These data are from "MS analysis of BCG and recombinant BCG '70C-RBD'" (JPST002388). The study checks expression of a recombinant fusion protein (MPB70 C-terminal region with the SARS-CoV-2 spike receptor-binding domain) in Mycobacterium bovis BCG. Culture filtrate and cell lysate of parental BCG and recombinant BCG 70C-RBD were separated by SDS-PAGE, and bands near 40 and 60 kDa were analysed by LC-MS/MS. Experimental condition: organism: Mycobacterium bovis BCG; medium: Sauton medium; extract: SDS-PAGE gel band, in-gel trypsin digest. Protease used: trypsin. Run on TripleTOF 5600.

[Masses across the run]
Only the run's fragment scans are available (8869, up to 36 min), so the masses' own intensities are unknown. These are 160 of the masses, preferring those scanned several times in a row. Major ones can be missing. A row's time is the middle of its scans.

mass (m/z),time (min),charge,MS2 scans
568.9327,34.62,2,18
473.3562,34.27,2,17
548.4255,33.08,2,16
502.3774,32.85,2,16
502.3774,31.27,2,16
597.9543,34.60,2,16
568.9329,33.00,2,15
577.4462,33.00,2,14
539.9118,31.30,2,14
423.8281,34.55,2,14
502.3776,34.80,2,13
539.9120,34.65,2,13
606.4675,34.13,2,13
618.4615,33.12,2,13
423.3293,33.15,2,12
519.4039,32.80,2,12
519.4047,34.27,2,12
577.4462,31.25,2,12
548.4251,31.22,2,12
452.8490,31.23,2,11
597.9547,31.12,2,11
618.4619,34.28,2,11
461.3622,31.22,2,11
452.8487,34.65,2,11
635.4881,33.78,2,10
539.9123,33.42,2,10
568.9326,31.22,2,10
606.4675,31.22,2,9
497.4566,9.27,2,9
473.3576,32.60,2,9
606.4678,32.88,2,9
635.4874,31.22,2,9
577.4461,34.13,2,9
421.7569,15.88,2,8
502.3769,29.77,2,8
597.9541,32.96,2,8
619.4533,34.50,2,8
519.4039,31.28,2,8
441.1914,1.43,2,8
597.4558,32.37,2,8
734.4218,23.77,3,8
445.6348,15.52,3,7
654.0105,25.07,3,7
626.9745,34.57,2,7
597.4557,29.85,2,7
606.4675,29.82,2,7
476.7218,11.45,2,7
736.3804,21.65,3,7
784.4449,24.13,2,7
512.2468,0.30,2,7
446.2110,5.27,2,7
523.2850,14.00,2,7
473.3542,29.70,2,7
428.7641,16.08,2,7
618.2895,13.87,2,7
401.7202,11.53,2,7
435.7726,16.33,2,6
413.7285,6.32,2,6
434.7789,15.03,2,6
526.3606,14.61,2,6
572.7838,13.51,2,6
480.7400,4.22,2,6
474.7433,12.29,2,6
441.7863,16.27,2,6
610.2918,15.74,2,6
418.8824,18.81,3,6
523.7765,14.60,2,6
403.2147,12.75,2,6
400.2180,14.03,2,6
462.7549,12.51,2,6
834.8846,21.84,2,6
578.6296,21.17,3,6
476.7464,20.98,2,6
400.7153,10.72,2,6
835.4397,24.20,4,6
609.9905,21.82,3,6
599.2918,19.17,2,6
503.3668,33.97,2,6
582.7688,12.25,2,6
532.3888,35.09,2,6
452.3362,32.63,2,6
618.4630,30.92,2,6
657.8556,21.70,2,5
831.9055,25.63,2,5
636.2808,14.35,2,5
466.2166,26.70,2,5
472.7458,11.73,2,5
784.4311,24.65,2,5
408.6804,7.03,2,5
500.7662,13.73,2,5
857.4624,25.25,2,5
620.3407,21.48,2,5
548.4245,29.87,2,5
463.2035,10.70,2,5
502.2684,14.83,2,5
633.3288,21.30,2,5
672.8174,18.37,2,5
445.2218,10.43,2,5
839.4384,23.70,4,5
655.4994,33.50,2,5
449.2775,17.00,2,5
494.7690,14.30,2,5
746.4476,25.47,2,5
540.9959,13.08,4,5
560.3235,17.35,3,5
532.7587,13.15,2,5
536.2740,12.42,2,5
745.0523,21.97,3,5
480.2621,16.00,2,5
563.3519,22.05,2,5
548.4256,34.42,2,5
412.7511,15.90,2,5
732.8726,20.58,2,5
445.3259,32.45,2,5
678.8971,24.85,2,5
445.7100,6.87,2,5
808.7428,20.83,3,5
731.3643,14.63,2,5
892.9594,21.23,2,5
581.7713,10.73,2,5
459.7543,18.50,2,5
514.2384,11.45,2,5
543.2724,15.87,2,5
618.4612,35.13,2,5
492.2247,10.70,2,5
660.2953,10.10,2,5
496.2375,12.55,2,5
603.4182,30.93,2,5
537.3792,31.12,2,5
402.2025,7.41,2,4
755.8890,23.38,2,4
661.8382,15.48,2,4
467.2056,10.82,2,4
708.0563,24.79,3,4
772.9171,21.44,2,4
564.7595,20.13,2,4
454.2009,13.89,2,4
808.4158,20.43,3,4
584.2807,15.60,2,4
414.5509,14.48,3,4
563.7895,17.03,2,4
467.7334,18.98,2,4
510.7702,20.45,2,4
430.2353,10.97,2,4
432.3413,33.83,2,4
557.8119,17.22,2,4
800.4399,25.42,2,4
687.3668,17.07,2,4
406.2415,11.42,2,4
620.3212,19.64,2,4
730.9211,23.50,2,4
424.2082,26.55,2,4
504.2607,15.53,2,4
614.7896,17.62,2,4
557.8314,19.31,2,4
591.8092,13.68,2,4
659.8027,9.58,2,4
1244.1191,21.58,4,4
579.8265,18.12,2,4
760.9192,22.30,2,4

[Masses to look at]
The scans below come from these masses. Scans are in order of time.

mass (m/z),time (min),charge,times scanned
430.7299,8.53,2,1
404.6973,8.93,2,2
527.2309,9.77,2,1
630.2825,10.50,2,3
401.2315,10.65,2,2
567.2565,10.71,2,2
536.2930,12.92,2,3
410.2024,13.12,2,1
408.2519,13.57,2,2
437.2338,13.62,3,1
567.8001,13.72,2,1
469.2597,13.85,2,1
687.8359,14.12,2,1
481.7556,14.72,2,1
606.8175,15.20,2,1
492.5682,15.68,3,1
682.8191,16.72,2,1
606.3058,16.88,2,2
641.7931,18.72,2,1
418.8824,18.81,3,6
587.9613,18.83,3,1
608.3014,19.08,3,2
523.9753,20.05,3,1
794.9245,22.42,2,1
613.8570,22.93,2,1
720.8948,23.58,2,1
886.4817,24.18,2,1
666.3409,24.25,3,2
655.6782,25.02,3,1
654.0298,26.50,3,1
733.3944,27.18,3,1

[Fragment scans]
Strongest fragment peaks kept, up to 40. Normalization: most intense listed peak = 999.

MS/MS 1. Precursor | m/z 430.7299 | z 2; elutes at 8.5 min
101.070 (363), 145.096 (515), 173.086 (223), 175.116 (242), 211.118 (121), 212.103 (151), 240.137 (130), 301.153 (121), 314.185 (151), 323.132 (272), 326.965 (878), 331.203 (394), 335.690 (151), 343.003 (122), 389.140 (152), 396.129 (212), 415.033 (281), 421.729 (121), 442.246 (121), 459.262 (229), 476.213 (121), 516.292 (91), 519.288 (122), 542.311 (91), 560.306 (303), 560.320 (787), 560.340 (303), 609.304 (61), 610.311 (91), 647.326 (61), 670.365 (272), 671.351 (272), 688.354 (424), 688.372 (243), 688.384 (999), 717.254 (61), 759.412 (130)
Proposed sequence: TAQTQGVR
How sure: fairly high
Peak identities: 175.116 (y1) | 331.203 (y3) | 459.262 (y4) | 560.320 (y5) | 688.372 (y6) | 759.412 (y7) | 301.153 (b3) | 314.185 (y3-NH3) | 442.246 (y4-NH3) | 542.311 (y5-H2O) | 670.365 (y6-H2O) | 671.351 (y6-NH3) | 335.690 (y6-H2O++) | 145.096 (a2) | 421.729 (precursor-H2O++) | 101.070 (imm(Q))

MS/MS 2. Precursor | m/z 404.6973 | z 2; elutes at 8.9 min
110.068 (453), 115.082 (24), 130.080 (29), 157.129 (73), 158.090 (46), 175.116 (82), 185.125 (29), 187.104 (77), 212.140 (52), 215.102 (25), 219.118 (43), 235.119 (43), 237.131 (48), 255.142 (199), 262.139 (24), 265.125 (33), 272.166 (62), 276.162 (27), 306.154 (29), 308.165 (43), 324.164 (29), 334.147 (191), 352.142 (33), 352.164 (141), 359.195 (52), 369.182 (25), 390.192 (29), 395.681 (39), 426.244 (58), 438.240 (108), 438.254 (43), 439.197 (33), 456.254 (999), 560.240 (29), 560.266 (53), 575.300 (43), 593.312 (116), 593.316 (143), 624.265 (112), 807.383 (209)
Proposed sequence: ALSM[+15.9949]GADK
How sure: medium
Peak identities: 262.139 (y2) | 390.192 (y4) | 624.265 (y6) | 369.182 (y7++) | 272.166 (b3) | 560.266 (y6-CH4SO)

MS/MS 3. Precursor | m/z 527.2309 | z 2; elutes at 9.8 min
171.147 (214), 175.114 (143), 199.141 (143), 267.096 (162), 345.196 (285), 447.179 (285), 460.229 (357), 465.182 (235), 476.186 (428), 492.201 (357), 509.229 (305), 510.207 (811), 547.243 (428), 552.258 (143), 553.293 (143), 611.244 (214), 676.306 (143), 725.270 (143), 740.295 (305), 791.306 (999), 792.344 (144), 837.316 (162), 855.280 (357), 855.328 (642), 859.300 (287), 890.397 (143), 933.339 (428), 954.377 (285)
Proposed sequence: VVDESDM[+15.9949]SR
How sure: high
Peak identities: 611.244 (y5) | 740.295 (y6) | 855.328 (y7) | 954.377 (y8) | 199.141 (b2) | 547.243 (y5-CH4SO) | 837.316 (y7-H2O) | 171.147 (a2)

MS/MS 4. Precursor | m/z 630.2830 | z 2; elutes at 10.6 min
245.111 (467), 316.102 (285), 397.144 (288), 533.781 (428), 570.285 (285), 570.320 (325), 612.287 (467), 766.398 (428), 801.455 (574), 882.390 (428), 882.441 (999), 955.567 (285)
Proposed sequence: ETM[+15.9949]PTNPDNPK
How sure: low
Peak identities: 570.285 (y5) | 882.441 (y8)

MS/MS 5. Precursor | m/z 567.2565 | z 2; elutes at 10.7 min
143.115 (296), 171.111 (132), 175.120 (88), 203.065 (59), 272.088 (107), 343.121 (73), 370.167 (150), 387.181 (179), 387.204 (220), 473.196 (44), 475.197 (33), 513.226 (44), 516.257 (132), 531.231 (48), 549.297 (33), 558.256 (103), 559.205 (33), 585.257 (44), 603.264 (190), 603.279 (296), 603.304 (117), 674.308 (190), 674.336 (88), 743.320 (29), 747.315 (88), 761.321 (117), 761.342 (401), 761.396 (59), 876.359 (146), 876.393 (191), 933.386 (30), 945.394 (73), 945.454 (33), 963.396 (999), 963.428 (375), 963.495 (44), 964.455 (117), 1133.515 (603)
Proposed sequence: AVSDSASEPDR
How sure: high
Peak identities: 175.120 (y1) | 387.204 (y3) | 603.279 (y5) | 674.308 (y6) | 761.342 (y7) | 876.359 (y8) | 963.396 (y9) | 171.111 (b2) | 531.231 (b6) | 747.315 (b8) | 370.167 (y3-NH3) | 585.257 (y5-H2O) | 743.320 (y7-H2O) | 945.394 (y9-H2O) | 473.196 (y9-H2O++) | 513.226 (b6-H2O) | 558.256 (precursor-H2O++) | 203.065 (internal SD)

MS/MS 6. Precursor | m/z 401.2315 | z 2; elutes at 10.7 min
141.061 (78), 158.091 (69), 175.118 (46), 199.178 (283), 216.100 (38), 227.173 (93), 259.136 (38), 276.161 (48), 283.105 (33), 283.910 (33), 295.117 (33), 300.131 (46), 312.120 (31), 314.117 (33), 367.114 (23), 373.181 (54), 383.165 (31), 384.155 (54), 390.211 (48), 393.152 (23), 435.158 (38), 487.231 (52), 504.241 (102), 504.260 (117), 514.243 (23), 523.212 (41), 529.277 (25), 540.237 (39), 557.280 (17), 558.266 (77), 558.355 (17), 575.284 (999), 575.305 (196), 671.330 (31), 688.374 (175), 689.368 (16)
Proposed sequence: LIANNTR
How sure: high
Peak identities: 175.118 (y1) | 390.211 (y3) | 504.260 (y4) | 575.284 (y5) | 688.374 (y6) | 227.173 (b2) | 158.091 (y1-NH3) | 259.136 (y2-NH3) | 373.181 (y3-NH3) | 487.231 (y4-NH3) | 557.280 (y5-H2O) | 558.266 (y5-NH3) | 199.178 (a2) | 300.131 (internal ANN)

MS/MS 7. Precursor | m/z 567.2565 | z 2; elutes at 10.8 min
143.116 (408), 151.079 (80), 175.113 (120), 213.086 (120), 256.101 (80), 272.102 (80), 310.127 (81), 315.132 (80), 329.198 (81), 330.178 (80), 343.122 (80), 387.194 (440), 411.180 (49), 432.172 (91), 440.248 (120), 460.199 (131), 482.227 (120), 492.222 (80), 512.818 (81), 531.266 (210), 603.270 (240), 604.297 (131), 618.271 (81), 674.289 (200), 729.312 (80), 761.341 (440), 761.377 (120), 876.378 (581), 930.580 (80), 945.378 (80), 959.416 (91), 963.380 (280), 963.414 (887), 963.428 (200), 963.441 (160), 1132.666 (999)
Same precursor as scan 5 and at about the same time. The peaks in common include that scan's y3, y5, y7, y8 and y9.
Proposed sequence: AVSDSASEPDR
How sure: high
Peak identities: 387.194 (y3) | 603.270 (y5) | 761.341 (y7) | 876.378 (y8) | 963.414 (y9) | 460.199 (b5) | 618.271 (b7) | 945.378 (y9-H2O) | 729.312 (b8-H2O) | 143.116 (a2) | 213.086 (internal PD)

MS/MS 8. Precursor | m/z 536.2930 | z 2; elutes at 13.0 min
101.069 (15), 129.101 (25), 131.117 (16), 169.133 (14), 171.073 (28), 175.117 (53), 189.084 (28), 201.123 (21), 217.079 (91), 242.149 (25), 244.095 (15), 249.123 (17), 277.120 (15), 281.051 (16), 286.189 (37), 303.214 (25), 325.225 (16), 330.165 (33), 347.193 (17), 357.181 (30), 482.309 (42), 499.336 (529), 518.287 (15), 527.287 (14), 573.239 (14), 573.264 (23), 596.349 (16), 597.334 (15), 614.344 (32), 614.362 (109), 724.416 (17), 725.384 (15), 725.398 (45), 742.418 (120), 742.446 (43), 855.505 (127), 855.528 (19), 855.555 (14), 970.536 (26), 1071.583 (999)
Proposed sequence: TDLQDPVKR
How sure: high
Peak identities: 175.117 (y1) | 303.214 (y2) | 499.336 (y4) | 614.362 (y5) | 742.418 (y6) | 855.505 (y7) | 970.536 (y8) | 217.079 (b2) | 330.165 (b3) | 286.189 (y2-NH3) | 482.309 (y4-NH3) | 596.349 (y5-H2O) | 597.334 (y5-NH3) | 724.416 (y6-H2O) | 725.398 (y6-NH3) | 189.084 (a2) | 527.287 (precursor-H2O++) | 1071.583 (precursor) | 242.149 (internal LQ) | 325.225 (internal PVK)

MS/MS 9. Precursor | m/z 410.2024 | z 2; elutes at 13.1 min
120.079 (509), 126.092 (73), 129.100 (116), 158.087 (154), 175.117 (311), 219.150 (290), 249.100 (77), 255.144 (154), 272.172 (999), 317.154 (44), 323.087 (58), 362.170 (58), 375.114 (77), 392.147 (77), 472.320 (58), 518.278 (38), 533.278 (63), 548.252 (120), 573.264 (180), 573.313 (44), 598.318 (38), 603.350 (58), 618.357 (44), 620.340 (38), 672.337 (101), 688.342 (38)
Proposed sequence: FVDADPR
How sure: high
Peak identities: 175.117 (y1) | 272.172 (y2) | 573.264 (y5) | 672.337 (y6) | 362.170 (b3) | 255.144 (y2-NH3) | 219.150 (a2) | 120.079 (imm(F))

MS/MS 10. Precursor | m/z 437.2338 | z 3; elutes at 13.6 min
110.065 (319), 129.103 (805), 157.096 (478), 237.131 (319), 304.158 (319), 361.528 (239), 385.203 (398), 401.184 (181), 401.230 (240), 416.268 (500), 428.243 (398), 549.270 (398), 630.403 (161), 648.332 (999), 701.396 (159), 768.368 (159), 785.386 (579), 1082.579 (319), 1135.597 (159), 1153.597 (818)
Proposed sequence: GVAPTVHVSASER
How sure: high
Peak identities: 304.158 (y2) | 549.270 (y5) | 648.332 (y6) | 785.386 (y7) | 1082.579 (y10) | 361.528 (y10+++) | 1153.597 (y11) | 385.203 (y11+++) | 157.096 (b2) | 1135.597 (b12) | 768.368 (y7-NH3) | 129.103 (a2)

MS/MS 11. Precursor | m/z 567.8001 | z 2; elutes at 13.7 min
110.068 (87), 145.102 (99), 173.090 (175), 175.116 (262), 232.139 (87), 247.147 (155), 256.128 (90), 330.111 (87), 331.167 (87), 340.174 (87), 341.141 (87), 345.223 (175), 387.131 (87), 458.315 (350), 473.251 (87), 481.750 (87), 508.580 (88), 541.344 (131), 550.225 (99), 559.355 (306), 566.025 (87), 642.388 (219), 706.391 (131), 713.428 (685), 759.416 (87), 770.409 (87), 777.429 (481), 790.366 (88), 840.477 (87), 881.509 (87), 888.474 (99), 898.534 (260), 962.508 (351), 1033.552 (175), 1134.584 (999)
Proposed sequence: TAGQAM[+15.9949]TLAVR
How sure: high
Peak identities: 175.116 (y1) | 345.223 (y3) | 458.315 (y4) | 559.355 (y5) | 706.391 (y6) | 777.429 (y7) | 962.508 (y9) | 481.750 (y9++) | 1033.552 (y10) | 173.090 (b2) | 790.366 (b8) | 541.344 (y5-H2O) | 642.388 (y6-CH4SO) | 713.428 (y7-CH4SO) | 759.416 (y7-H2O) | 888.474 (y8-NH3) | 473.251 (y9-NH3++) | 341.141 (b4-NH3) | 1134.584 (precursor)

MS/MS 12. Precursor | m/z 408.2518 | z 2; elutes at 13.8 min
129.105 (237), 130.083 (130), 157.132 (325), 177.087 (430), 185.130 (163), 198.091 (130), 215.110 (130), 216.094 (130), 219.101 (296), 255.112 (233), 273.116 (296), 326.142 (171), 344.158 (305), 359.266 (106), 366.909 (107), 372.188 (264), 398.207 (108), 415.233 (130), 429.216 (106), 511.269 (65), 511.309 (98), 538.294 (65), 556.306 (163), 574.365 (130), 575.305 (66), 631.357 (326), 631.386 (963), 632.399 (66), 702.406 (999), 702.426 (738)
Proposed sequence: IAGSQVLK
How sure: high
Peak identities: 359.266 (y3) | 574.365 (y5) | 631.386 (y6) | 702.406 (y7) | 185.130 (b2) | 556.306 (b6) | 538.294 (b6-H2O) | 157.132 (a2) | 344.158 (internal AGSQ) | 372.188 (internal GSQV)

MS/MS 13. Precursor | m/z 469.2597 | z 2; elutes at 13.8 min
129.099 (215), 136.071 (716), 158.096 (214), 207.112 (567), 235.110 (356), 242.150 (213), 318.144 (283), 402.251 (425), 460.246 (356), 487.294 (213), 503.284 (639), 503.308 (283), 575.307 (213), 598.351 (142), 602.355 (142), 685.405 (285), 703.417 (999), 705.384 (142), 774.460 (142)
Proposed sequence: YATVTGVAR
How sure: high
Peak identities: 402.251 (y4) | 503.284 (y5) | 602.355 (y6) | 703.417 (y7) | 774.460 (y8) | 235.110 (b2) | 158.096 (y1-NH3) | 685.405 (y7-H2O) | 318.144 (b3-H2O) | 207.112 (a2) | 460.246 (precursor-H2O++)

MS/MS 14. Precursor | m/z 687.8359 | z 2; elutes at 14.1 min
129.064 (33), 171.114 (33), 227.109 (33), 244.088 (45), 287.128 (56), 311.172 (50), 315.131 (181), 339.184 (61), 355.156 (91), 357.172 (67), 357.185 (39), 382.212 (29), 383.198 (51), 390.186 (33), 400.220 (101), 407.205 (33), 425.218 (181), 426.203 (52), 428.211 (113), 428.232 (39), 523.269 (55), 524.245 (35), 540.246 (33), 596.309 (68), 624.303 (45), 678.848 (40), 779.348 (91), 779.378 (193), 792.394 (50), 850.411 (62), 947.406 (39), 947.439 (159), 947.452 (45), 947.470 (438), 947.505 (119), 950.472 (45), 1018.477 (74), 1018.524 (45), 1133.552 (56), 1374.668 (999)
Proposed sequence: IGADAPAPAADPTAH
How sure: high
Peak identities: 425.218 (y4) | 540.246 (y5) | 779.378 (y8) | 390.186 (y8++) | 850.411 (y9) | 947.452 (y10) | 1018.477 (y11) | 1133.552 (y12) | 171.114 (b2) | 357.172 (b4) | 428.211 (b5) | 596.309 (b7) | 950.472 (b11) | 407.205 (y4-H2O) | 400.220 (a5) | 678.848 (precursor-H2O++) | 1374.668 (precursor) | 311.172 (internal APAA) | 315.131 (internal GADA)

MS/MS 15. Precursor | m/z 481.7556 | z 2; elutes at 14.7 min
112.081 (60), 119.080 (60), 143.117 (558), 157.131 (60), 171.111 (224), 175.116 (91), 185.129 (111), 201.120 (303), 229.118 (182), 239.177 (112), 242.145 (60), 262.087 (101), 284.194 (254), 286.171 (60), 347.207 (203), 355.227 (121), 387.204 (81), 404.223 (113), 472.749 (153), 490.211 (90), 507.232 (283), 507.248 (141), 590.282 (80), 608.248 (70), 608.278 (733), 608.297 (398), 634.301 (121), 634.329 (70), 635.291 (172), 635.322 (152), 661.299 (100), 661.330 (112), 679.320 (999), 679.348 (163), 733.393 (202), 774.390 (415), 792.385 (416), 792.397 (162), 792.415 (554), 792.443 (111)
Proposed sequence: GILATC[+57.0215]TAR
How sure: high
Peak identities: 175.116 (y1) | 347.207 (y3) | 507.232 (y4) | 608.278 (y5) | 679.320 (y6) | 792.397 (y7) | 171.111 (b2) | 284.194 (b3) | 355.227 (b4) | 490.211 (y4-NH3) | 590.282 (y5-H2O) | 661.299 (y6-H2O) | 774.390 (y7-H2O) | 143.117 (a2) | 472.749 (precursor-H2O++) | 157.131 (internal LA-CO) | 185.129 (internal LA)

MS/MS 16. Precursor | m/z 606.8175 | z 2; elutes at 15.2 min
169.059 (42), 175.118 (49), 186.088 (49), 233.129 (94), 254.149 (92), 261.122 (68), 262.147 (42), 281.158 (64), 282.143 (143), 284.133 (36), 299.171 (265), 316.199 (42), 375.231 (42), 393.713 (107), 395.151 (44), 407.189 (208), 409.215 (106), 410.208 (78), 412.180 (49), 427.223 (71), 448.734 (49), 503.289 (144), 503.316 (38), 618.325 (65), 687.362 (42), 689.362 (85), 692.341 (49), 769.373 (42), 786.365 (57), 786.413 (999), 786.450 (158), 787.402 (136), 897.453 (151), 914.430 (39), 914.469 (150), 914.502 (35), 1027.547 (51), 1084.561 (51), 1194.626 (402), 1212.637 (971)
Proposed sequence: QGLQPADQLSR
How sure: high
Peak identities: 175.118 (y1) | 262.147 (y2) | 375.231 (y3) | 503.289 (y4) | 618.325 (y5) | 689.362 (y6) | 786.413 (y7) | 393.713 (y7++) | 914.469 (y8) | 1027.547 (y9) | 1084.561 (y10) | 186.088 (b2) | 299.171 (b3) | 427.223 (b4) | 769.373 (y7-NH3) | 897.453 (y8-NH3) | 448.734 (y8-H2O++) | 169.059 (b2-NH3) | 281.158 (b3-H2O) | 282.143 (b3-NH3) | 409.215 (b4-H2O) | 410.208 (b4-NH3) | 692.341 (b7-H2O) | 1212.637 (precursor) | 412.180 (internal QPAD)

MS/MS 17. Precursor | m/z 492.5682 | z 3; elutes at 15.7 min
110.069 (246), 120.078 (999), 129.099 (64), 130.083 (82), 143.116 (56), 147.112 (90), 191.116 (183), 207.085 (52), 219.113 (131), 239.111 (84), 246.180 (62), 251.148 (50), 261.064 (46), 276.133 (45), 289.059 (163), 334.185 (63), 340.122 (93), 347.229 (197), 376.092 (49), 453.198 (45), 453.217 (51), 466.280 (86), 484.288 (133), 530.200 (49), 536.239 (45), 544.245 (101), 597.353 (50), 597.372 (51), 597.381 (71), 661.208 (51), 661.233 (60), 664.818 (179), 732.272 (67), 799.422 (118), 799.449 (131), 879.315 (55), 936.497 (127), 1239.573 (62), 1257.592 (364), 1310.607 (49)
Proposed sequence: FAGIC[+47.9847]HSDIHTVK
How sure: fairly high
Peak identities: 147.112 (y1) | 246.180 (y2) | 347.229 (y3) | 484.288 (y4) | 597.372 (y5) | 799.422 (y7) | 936.497 (y8) | 544.245 (y9++) | 1257.592 (y11) | 664.818 (y12++) | 219.113 (b2) | 276.133 (b3) | 879.315 (b8) | 466.280 (y4-H2O) | 1239.573 (y11-H2O) | 1310.607 (y12-H2O) | 191.116 (a2) | 251.148 (internal IH) | 261.064 (internal C[+47.9847]H-CO) | 289.059 (internal C[+47.9847]H) | 340.122 (internal HSD) | 376.092 (internal C[+47.9847]HS) | 110.069 (imm(H)) | 120.078 (imm(F))

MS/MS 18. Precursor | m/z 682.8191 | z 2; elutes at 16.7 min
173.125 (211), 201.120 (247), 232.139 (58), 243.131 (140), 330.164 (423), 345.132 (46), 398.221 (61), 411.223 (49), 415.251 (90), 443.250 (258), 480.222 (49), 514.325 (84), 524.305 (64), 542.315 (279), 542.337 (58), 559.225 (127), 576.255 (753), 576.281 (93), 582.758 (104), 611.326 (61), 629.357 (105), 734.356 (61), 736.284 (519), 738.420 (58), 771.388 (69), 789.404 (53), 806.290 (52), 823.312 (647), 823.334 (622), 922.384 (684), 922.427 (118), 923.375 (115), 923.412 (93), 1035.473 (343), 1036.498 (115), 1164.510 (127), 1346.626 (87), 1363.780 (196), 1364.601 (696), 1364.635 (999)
Proposed sequence: SLEIVSC[+57.0215]PSC[+57.0215]GR
How sure: high
Peak identities: 232.139 (y2) | 576.255 (y5) | 736.284 (y6) | 823.312 (y7) | 922.384 (y8) | 1035.473 (y9) | 1164.510 (y10) | 582.758 (y10++) | 201.120 (b2) | 330.164 (b3) | 443.250 (b4) | 542.315 (b5) | 629.357 (b6) | 559.225 (y5-NH3) | 806.290 (y7-NH3) | 524.305 (b5-H2O) | 173.125 (a2) | 415.251 (a4) | 514.325 (a5)

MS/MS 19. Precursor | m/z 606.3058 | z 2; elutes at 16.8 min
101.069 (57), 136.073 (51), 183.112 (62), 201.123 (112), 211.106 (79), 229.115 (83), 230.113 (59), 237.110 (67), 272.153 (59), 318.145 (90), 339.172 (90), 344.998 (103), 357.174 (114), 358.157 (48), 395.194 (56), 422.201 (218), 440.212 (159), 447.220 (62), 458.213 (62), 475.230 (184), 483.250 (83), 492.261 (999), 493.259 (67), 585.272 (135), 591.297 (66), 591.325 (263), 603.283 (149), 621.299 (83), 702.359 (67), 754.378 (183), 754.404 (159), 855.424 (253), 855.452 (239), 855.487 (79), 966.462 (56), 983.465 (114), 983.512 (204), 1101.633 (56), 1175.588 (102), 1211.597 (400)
Proposed sequence: EVQTYVPGYR
How sure: high
Peak identities: 492.261 (y4) | 591.325 (y5) | 754.378 (y6) | 855.424 (y7) | 983.512 (y8) | 229.115 (b2) | 357.174 (b3) | 621.299 (b5) | 475.230 (y4-NH3) | 966.462 (y8-NH3) | 483.250 (y8-H2O++) | 211.106 (b2-H2O) | 339.172 (b3-H2O) | 440.212 (b4-H2O) | 603.283 (b5-H2O) | 702.359 (b6-H2O) | 201.123 (a2) | 1211.597 (precursor) | 230.113 (internal QT) | 318.145 (internal PGY) | 136.073 (imm(Y))

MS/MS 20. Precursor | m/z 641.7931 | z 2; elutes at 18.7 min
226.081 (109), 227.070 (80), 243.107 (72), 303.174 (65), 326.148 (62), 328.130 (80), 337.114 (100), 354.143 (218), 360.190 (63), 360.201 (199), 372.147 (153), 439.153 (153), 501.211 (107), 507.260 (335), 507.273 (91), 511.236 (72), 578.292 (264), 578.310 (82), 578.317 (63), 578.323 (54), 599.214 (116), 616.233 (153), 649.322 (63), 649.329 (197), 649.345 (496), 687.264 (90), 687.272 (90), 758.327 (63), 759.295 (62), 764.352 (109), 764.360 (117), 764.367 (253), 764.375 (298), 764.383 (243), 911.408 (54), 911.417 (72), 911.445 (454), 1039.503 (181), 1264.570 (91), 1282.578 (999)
Proposed sequence: ENQFDAAFGGAR
How sure: high
Peak identities: 303.174 (y3) | 360.201 (y4) | 507.273 (y5) | 578.310 (y6) | 649.345 (y7) | 764.367 (y8) | 911.445 (y9) | 1039.503 (y10) | 372.147 (b3) | 226.081 (b2-H2O) | 227.070 (b2-NH3) | 354.143 (b3-H2O) | 501.211 (b4-H2O) | 616.233 (b5-H2O) | 687.272 (b6-H2O) | 758.327 (b7-H2O) | 759.295 (b7-NH3)

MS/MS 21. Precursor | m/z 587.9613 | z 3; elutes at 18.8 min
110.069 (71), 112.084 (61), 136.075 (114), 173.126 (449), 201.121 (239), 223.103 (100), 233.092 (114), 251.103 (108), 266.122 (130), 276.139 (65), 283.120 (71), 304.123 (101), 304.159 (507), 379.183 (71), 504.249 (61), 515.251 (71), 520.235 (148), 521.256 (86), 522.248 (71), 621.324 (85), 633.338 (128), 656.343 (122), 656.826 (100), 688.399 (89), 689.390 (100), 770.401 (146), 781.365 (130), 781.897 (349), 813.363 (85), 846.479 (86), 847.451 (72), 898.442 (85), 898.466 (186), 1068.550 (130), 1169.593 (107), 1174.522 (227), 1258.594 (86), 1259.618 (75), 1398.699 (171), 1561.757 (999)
Proposed sequence: TVYSAATGLGAHLTDER
How sure: high
Peak identities: 304.159 (y2) | 520.235 (y4) | 898.442 (y8) | 1068.550 (y10) | 1169.593 (y11) | 656.343 (y13++) | 1398.699 (y14) | 1561.757 (y15) | 521.256 (y15+++) | 201.121 (b2) | 522.248 (b5) | 504.249 (b5-H2O) | 173.126 (a2) | 233.092 (internal YS-H2O) | 251.103 (internal YS) | 110.069 (imm(H)) | 136.075 (imm(Y))

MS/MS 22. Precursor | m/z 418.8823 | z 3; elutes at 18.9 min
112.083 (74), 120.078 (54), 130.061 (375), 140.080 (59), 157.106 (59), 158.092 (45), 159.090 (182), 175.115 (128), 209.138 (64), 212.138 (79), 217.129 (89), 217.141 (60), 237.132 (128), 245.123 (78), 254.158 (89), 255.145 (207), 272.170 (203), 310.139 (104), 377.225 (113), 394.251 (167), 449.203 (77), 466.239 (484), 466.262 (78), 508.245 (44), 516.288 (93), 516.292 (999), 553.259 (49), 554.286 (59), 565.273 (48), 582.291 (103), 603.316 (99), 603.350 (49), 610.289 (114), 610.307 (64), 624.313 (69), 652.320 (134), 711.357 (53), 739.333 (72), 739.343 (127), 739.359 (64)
Proposed sequence: RPPDWSPFPR
How sure: high
Peak identities: 272.170 (y2) | 516.292 (y4) | 603.316 (y5) | 254.158 (b2) | 466.239 (b4) | 652.320 (b5) | 739.359 (b6) | 157.106 (y1-H2O) | 158.092 (y1-NH3) | 255.145 (y2-NH3) | 237.132 (b2-NH3) | 711.357 (a6) | 310.139 (internal PPD) | 159.090 (imm(W))

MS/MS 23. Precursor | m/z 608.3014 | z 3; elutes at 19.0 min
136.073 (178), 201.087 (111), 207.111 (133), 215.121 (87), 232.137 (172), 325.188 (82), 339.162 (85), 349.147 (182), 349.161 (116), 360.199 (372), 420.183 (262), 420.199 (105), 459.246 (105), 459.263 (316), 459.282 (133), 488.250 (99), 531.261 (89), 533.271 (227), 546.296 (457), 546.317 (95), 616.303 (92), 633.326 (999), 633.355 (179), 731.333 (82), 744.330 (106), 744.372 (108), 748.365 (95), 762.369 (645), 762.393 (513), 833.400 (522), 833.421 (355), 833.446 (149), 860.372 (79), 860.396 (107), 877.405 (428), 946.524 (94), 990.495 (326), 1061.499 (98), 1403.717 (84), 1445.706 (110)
Proposed sequence: YANAIGSAELAESSVQGR
How sure: high
Peak identities: 232.137 (y2) | 360.199 (y3) | 459.263 (y4) | 546.296 (y5) | 633.326 (y6) | 762.369 (y7) | 833.421 (y8) | 1403.717 (y14) | 349.147 (b3) | 420.183 (b4) | 533.271 (b5) | 748.365 (b8) | 877.405 (b9) | 990.495 (b10) | 616.303 (y6-NH3) | 744.372 (y7-H2O) | 731.333 (b8-NH3) | 860.372 (b9-NH3) | 1445.706 (b15-H2O) | 207.111 (a2) | 201.087 (internal AE) | 136.073 (imm(Y))

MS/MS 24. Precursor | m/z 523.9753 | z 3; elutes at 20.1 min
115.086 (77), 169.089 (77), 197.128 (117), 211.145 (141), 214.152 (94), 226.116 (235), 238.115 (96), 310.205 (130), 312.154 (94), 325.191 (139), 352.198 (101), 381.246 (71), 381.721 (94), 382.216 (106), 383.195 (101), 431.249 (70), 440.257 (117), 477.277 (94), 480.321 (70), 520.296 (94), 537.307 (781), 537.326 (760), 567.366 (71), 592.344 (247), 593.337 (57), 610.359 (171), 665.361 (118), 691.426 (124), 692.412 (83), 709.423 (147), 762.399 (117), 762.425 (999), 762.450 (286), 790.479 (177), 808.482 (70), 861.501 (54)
Proposed sequence: QLSAPLVVPQPPAPR
How sure: high
Peak identities: 440.257 (y4) | 537.307 (y5) | 665.361 (y6) | 762.425 (y7) | 381.721 (y7++) | 861.501 (y8) | 431.249 (y8++) | 537.326 (y10++) | 610.359 (b6) | 709.423 (b7) | 808.482 (b8) | 520.296 (y5-NH3) | 312.154 (b3-NH3) | 382.216 (b4-H2O) | 383.195 (b4-NH3) | 592.344 (b6-H2O) | 593.337 (b6-NH3) | 691.426 (b7-H2O) | 790.479 (b8-H2O) | 214.152 (a2) | 197.128 (internal VP) | 211.145 (internal PL) | 381.246 (internal APLV)

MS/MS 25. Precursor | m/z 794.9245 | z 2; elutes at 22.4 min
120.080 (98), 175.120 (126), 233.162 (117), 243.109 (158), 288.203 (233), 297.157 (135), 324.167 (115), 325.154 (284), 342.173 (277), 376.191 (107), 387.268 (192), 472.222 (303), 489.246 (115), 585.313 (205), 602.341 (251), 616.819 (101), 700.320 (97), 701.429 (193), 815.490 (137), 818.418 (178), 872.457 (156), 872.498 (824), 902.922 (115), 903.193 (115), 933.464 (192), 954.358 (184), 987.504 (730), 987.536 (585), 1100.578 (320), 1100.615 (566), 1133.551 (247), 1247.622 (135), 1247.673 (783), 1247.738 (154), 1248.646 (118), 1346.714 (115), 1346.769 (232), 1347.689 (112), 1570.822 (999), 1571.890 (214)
Proposed sequence: QNVFLDGNSNLVLR
How sure: high
Peak identities: 175.120 (y1) | 288.203 (y2) | 387.268 (y3) | 701.429 (y6) | 872.498 (y8) | 987.536 (y9) | 1100.615 (y10) | 1247.673 (y11) | 1346.769 (y12) | 243.109 (b2) | 342.173 (b3) | 489.246 (b4) | 602.341 (b5) | 324.167 (b3-H2O) | 325.154 (b3-NH3) | 472.222 (b4-NH3) | 585.313 (b5-NH3) | 700.320 (b6-NH3) | 120.080 (imm(F))

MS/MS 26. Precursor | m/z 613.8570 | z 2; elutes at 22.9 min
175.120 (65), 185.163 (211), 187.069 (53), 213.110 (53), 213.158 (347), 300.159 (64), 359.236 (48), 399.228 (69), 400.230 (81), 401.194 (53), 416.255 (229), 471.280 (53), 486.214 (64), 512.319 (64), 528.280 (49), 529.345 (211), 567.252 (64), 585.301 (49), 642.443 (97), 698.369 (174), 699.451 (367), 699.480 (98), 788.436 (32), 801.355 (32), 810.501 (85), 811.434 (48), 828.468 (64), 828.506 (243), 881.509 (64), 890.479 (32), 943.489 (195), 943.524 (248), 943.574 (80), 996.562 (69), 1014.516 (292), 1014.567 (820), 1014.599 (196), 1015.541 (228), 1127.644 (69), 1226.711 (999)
Proposed sequence: VIADEGLLGALR
How sure: high
Peak identities: 175.120 (y1) | 359.236 (y3) | 416.255 (y4) | 529.345 (y5) | 699.451 (y7) | 828.506 (y8) | 943.524 (y9) | 1014.567 (y10) | 1127.644 (y11) | 213.158 (b2) | 399.228 (b4) | 698.369 (b7) | 512.319 (y5-NH3) | 996.562 (y10-H2O) | 185.163 (a2) | 1226.711 (precursor)

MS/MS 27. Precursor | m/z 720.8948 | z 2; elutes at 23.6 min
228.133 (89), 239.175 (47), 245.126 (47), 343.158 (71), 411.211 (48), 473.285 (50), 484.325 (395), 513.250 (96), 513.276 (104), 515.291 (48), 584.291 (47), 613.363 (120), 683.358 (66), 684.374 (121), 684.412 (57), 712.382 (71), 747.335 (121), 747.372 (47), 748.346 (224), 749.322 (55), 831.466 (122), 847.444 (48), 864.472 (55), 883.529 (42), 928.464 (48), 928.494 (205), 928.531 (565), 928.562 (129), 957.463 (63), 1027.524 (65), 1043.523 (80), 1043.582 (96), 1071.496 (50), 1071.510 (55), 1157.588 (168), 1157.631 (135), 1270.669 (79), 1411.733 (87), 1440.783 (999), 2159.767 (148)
Proposed sequence: GLINDPFAEPLVR
How sure: high
Peak identities: 484.325 (y4) | 613.363 (y5) | 684.412 (y6) | 831.466 (y7) | 928.531 (y8) | 1157.588 (y10) | 1270.669 (y11) | 957.463 (b9) | 712.382 (precursor-NH3++) | 1440.783 (precursor) | 343.158 (internal IND)

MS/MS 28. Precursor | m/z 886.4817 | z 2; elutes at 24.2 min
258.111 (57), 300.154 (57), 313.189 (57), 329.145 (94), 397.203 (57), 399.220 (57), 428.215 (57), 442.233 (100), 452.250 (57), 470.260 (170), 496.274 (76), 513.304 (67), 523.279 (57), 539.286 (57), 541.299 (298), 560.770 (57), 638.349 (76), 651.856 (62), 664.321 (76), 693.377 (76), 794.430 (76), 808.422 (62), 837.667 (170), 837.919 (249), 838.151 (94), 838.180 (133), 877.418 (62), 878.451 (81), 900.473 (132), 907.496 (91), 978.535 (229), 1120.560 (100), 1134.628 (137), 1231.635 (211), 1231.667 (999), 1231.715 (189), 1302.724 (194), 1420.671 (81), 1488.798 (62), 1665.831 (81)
Proposed sequence: AVLDAAPGVAVDYLELR
How sure: high
Peak identities: 808.422 (y6) | 907.496 (y7) | 978.535 (y8) | 1134.628 (y10) | 1231.667 (y11) | 1302.724 (y12) | 651.856 (y12++) | 1488.798 (y14) | 399.220 (b4) | 470.260 (b5) | 541.299 (b6) | 638.349 (b7) | 794.430 (b9) | 513.304 (y4-NH3) | 452.250 (b5-H2O) | 523.279 (b6-H2O) | 258.111 (internal DAA) | 300.154 (internal LDA) | 539.286 (internal PGVAVD)

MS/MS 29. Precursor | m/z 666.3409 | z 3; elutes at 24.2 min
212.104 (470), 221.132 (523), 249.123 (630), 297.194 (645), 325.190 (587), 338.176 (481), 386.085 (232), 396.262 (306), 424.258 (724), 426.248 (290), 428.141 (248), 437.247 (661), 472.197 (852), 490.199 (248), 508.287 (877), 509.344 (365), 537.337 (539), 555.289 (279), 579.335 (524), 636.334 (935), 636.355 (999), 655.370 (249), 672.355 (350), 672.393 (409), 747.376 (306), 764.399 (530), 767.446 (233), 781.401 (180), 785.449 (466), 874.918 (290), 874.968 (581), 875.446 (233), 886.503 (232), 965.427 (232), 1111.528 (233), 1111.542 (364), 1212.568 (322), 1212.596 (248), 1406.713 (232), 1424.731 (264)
Proposed sequence: FTPGGLVLTEW[+31.9898]QGAAVYR
How sure: fairly high
Peak identities: 338.176 (y2) | 437.247 (y3) | 508.287 (y4) | 579.335 (y5) | 636.355 (y6) | 764.399 (y7) | 1111.528 (y9) | 1212.568 (y10) | 1424.731 (y12) | 874.968 (y16++) | 249.123 (b2) | 785.449 (b8) | 886.503 (b9) | 747.376 (y7-NH3) | 1406.713 (y12-H2O) | 555.289 (b6-H2O) | 767.446 (b8-H2O) | 221.132 (a2) | 212.104 (internal PGG) | 424.258 (internal PGGLV) | 537.337 (internal PGGLVL)

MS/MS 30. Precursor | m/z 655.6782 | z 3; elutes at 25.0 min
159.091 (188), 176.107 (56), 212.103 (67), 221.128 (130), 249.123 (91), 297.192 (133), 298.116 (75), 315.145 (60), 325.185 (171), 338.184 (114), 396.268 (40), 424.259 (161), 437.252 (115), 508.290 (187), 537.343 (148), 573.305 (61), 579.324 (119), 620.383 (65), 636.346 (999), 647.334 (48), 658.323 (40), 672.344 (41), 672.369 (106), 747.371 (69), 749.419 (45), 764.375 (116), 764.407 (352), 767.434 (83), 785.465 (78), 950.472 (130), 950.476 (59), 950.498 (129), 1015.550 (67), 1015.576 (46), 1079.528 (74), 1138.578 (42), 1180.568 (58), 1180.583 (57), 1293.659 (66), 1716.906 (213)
Relative to scan 29, this peptide measures about 31.99 Da lighter. Recurring here: that scan's b2, b8, y2, y3, y4, y5, y6 and y7. Shifted by that mass: that scan's y9 to 1079.528, y10 to 1180.568.
Proposed sequence: FTPGGLVLTEWQGAAVYR
How sure: high
Peak identities: 338.184 (y2) | 437.252 (y3) | 508.290 (y4) | 579.324 (y5) | 636.346 (y6) | 764.407 (y7) | 950.476 (y8) | 1079.528 (y9) | 1180.568 (y10) | 1293.659 (y11) | 647.334 (y11++) | 1716.906 (y16) | 249.123 (b2) | 573.305 (b6) | 672.369 (b7) | 785.465 (b8) | 1015.550 (b10) | 747.371 (y7-NH3) | 767.434 (b8-H2O) | 221.128 (a2) | 212.103 (internal PGG) | 315.145 (internal WQ) | 325.185 (internal PGGL) | 424.259 (internal PGGLV) | 537.343 (internal PGGLVL) | 159.091 (imm(W))

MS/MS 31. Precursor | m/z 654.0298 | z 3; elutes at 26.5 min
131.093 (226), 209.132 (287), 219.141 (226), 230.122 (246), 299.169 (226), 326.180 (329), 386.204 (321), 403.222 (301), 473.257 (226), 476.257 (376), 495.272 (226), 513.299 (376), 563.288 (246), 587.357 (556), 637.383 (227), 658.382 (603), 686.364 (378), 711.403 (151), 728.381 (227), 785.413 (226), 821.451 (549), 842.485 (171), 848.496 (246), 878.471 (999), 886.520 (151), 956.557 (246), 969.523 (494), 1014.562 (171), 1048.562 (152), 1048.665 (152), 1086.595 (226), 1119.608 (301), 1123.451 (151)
Proposed sequence: TGAVALGSAIAGIGYAALVER
How sure: high
Peak identities: 403.222 (y3) | 587.357 (y5) | 658.382 (y6) | 821.451 (y7) | 878.471 (y8) | 1048.562 (y10) | 1119.608 (y11) | 513.299 (b6) | 728.381 (b9) | 969.523 (b12) | 386.204 (y3-NH3) | 299.169 (internal GAVA)

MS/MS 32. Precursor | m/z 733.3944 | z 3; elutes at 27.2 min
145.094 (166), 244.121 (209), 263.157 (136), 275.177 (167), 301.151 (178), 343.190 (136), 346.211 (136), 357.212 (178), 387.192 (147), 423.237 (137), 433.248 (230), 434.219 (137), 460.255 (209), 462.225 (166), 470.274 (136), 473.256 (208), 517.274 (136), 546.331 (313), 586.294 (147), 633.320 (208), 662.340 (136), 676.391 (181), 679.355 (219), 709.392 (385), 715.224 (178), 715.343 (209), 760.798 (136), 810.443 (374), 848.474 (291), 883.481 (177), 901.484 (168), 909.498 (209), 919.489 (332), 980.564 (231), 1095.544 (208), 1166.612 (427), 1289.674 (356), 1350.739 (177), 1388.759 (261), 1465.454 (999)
Proposed sequence: TAAITGAYVALADAVTYLSAAGK
How sure: fairly high
Peak identities: 275.177 (y3) | 346.211 (y4) | 433.248 (y5) | 546.331 (y6) | 709.392 (y7) | 810.443 (y8) | 909.498 (y9) | 980.564 (y10) | 1166.612 (y12) | 1350.739 (y14) | 357.212 (b4) | 919.489 (b10) | 1289.674 (b14) | 1388.759 (b15) | 901.484 (b10-H2O) | 387.192 (internal DAVT)

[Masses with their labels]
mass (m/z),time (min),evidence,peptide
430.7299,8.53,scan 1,TAQTQGVR
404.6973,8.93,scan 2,ALSM[+15.9949]GADK (uncertain)
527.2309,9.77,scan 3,VVDESDM[+15.9949]SR
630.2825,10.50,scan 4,ETM[+15.9949]PTNPDNPK (uncertain)
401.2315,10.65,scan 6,LIANNTR
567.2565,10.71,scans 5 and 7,AVSDSASEPDR
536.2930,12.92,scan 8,TDLQDPVKR
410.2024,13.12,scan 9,FVDADPR
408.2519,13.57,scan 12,IAGSQVLK
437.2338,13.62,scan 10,GVAPTVHVSASER
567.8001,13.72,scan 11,TAGQAM[+15.9949]TLAVR
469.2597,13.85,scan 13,YATVTGVAR
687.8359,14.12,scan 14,IGADAPAPAADPTAH
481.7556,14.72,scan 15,GILATC[+57.0215]TAR
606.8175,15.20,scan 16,QGLQPADQLSR
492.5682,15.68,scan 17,FAGIC[+47.9847]HSDIHTVK
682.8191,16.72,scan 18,SLEIVSC[+57.0215]PSC[+57.0215]GR
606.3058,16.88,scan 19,EVQTYVPGYR
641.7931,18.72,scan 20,ENQFDAAFGGAR
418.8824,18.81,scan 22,RPPDWSPFPR
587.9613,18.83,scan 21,TVYSAATGLGAHLTDER
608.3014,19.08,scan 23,YANAIGSAELAESSVQGR
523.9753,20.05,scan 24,QLSAPLVVPQPPAPR
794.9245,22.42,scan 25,QNVFLDGNSNLVLR
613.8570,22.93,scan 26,VIADEGLLGALR
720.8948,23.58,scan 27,GLINDPFAEPLVR
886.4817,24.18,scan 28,AVLDAAPGVAVDYLELR
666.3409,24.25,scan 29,FTPGGLVLTEW[+31.9898]QGAAVYR
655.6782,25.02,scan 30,FTPGGLVLTEWQGAAVYR
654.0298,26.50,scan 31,TGAVALGSAIAGIGYAALVER
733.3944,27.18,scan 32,TAAITGAYVALADAVTYLSAAGK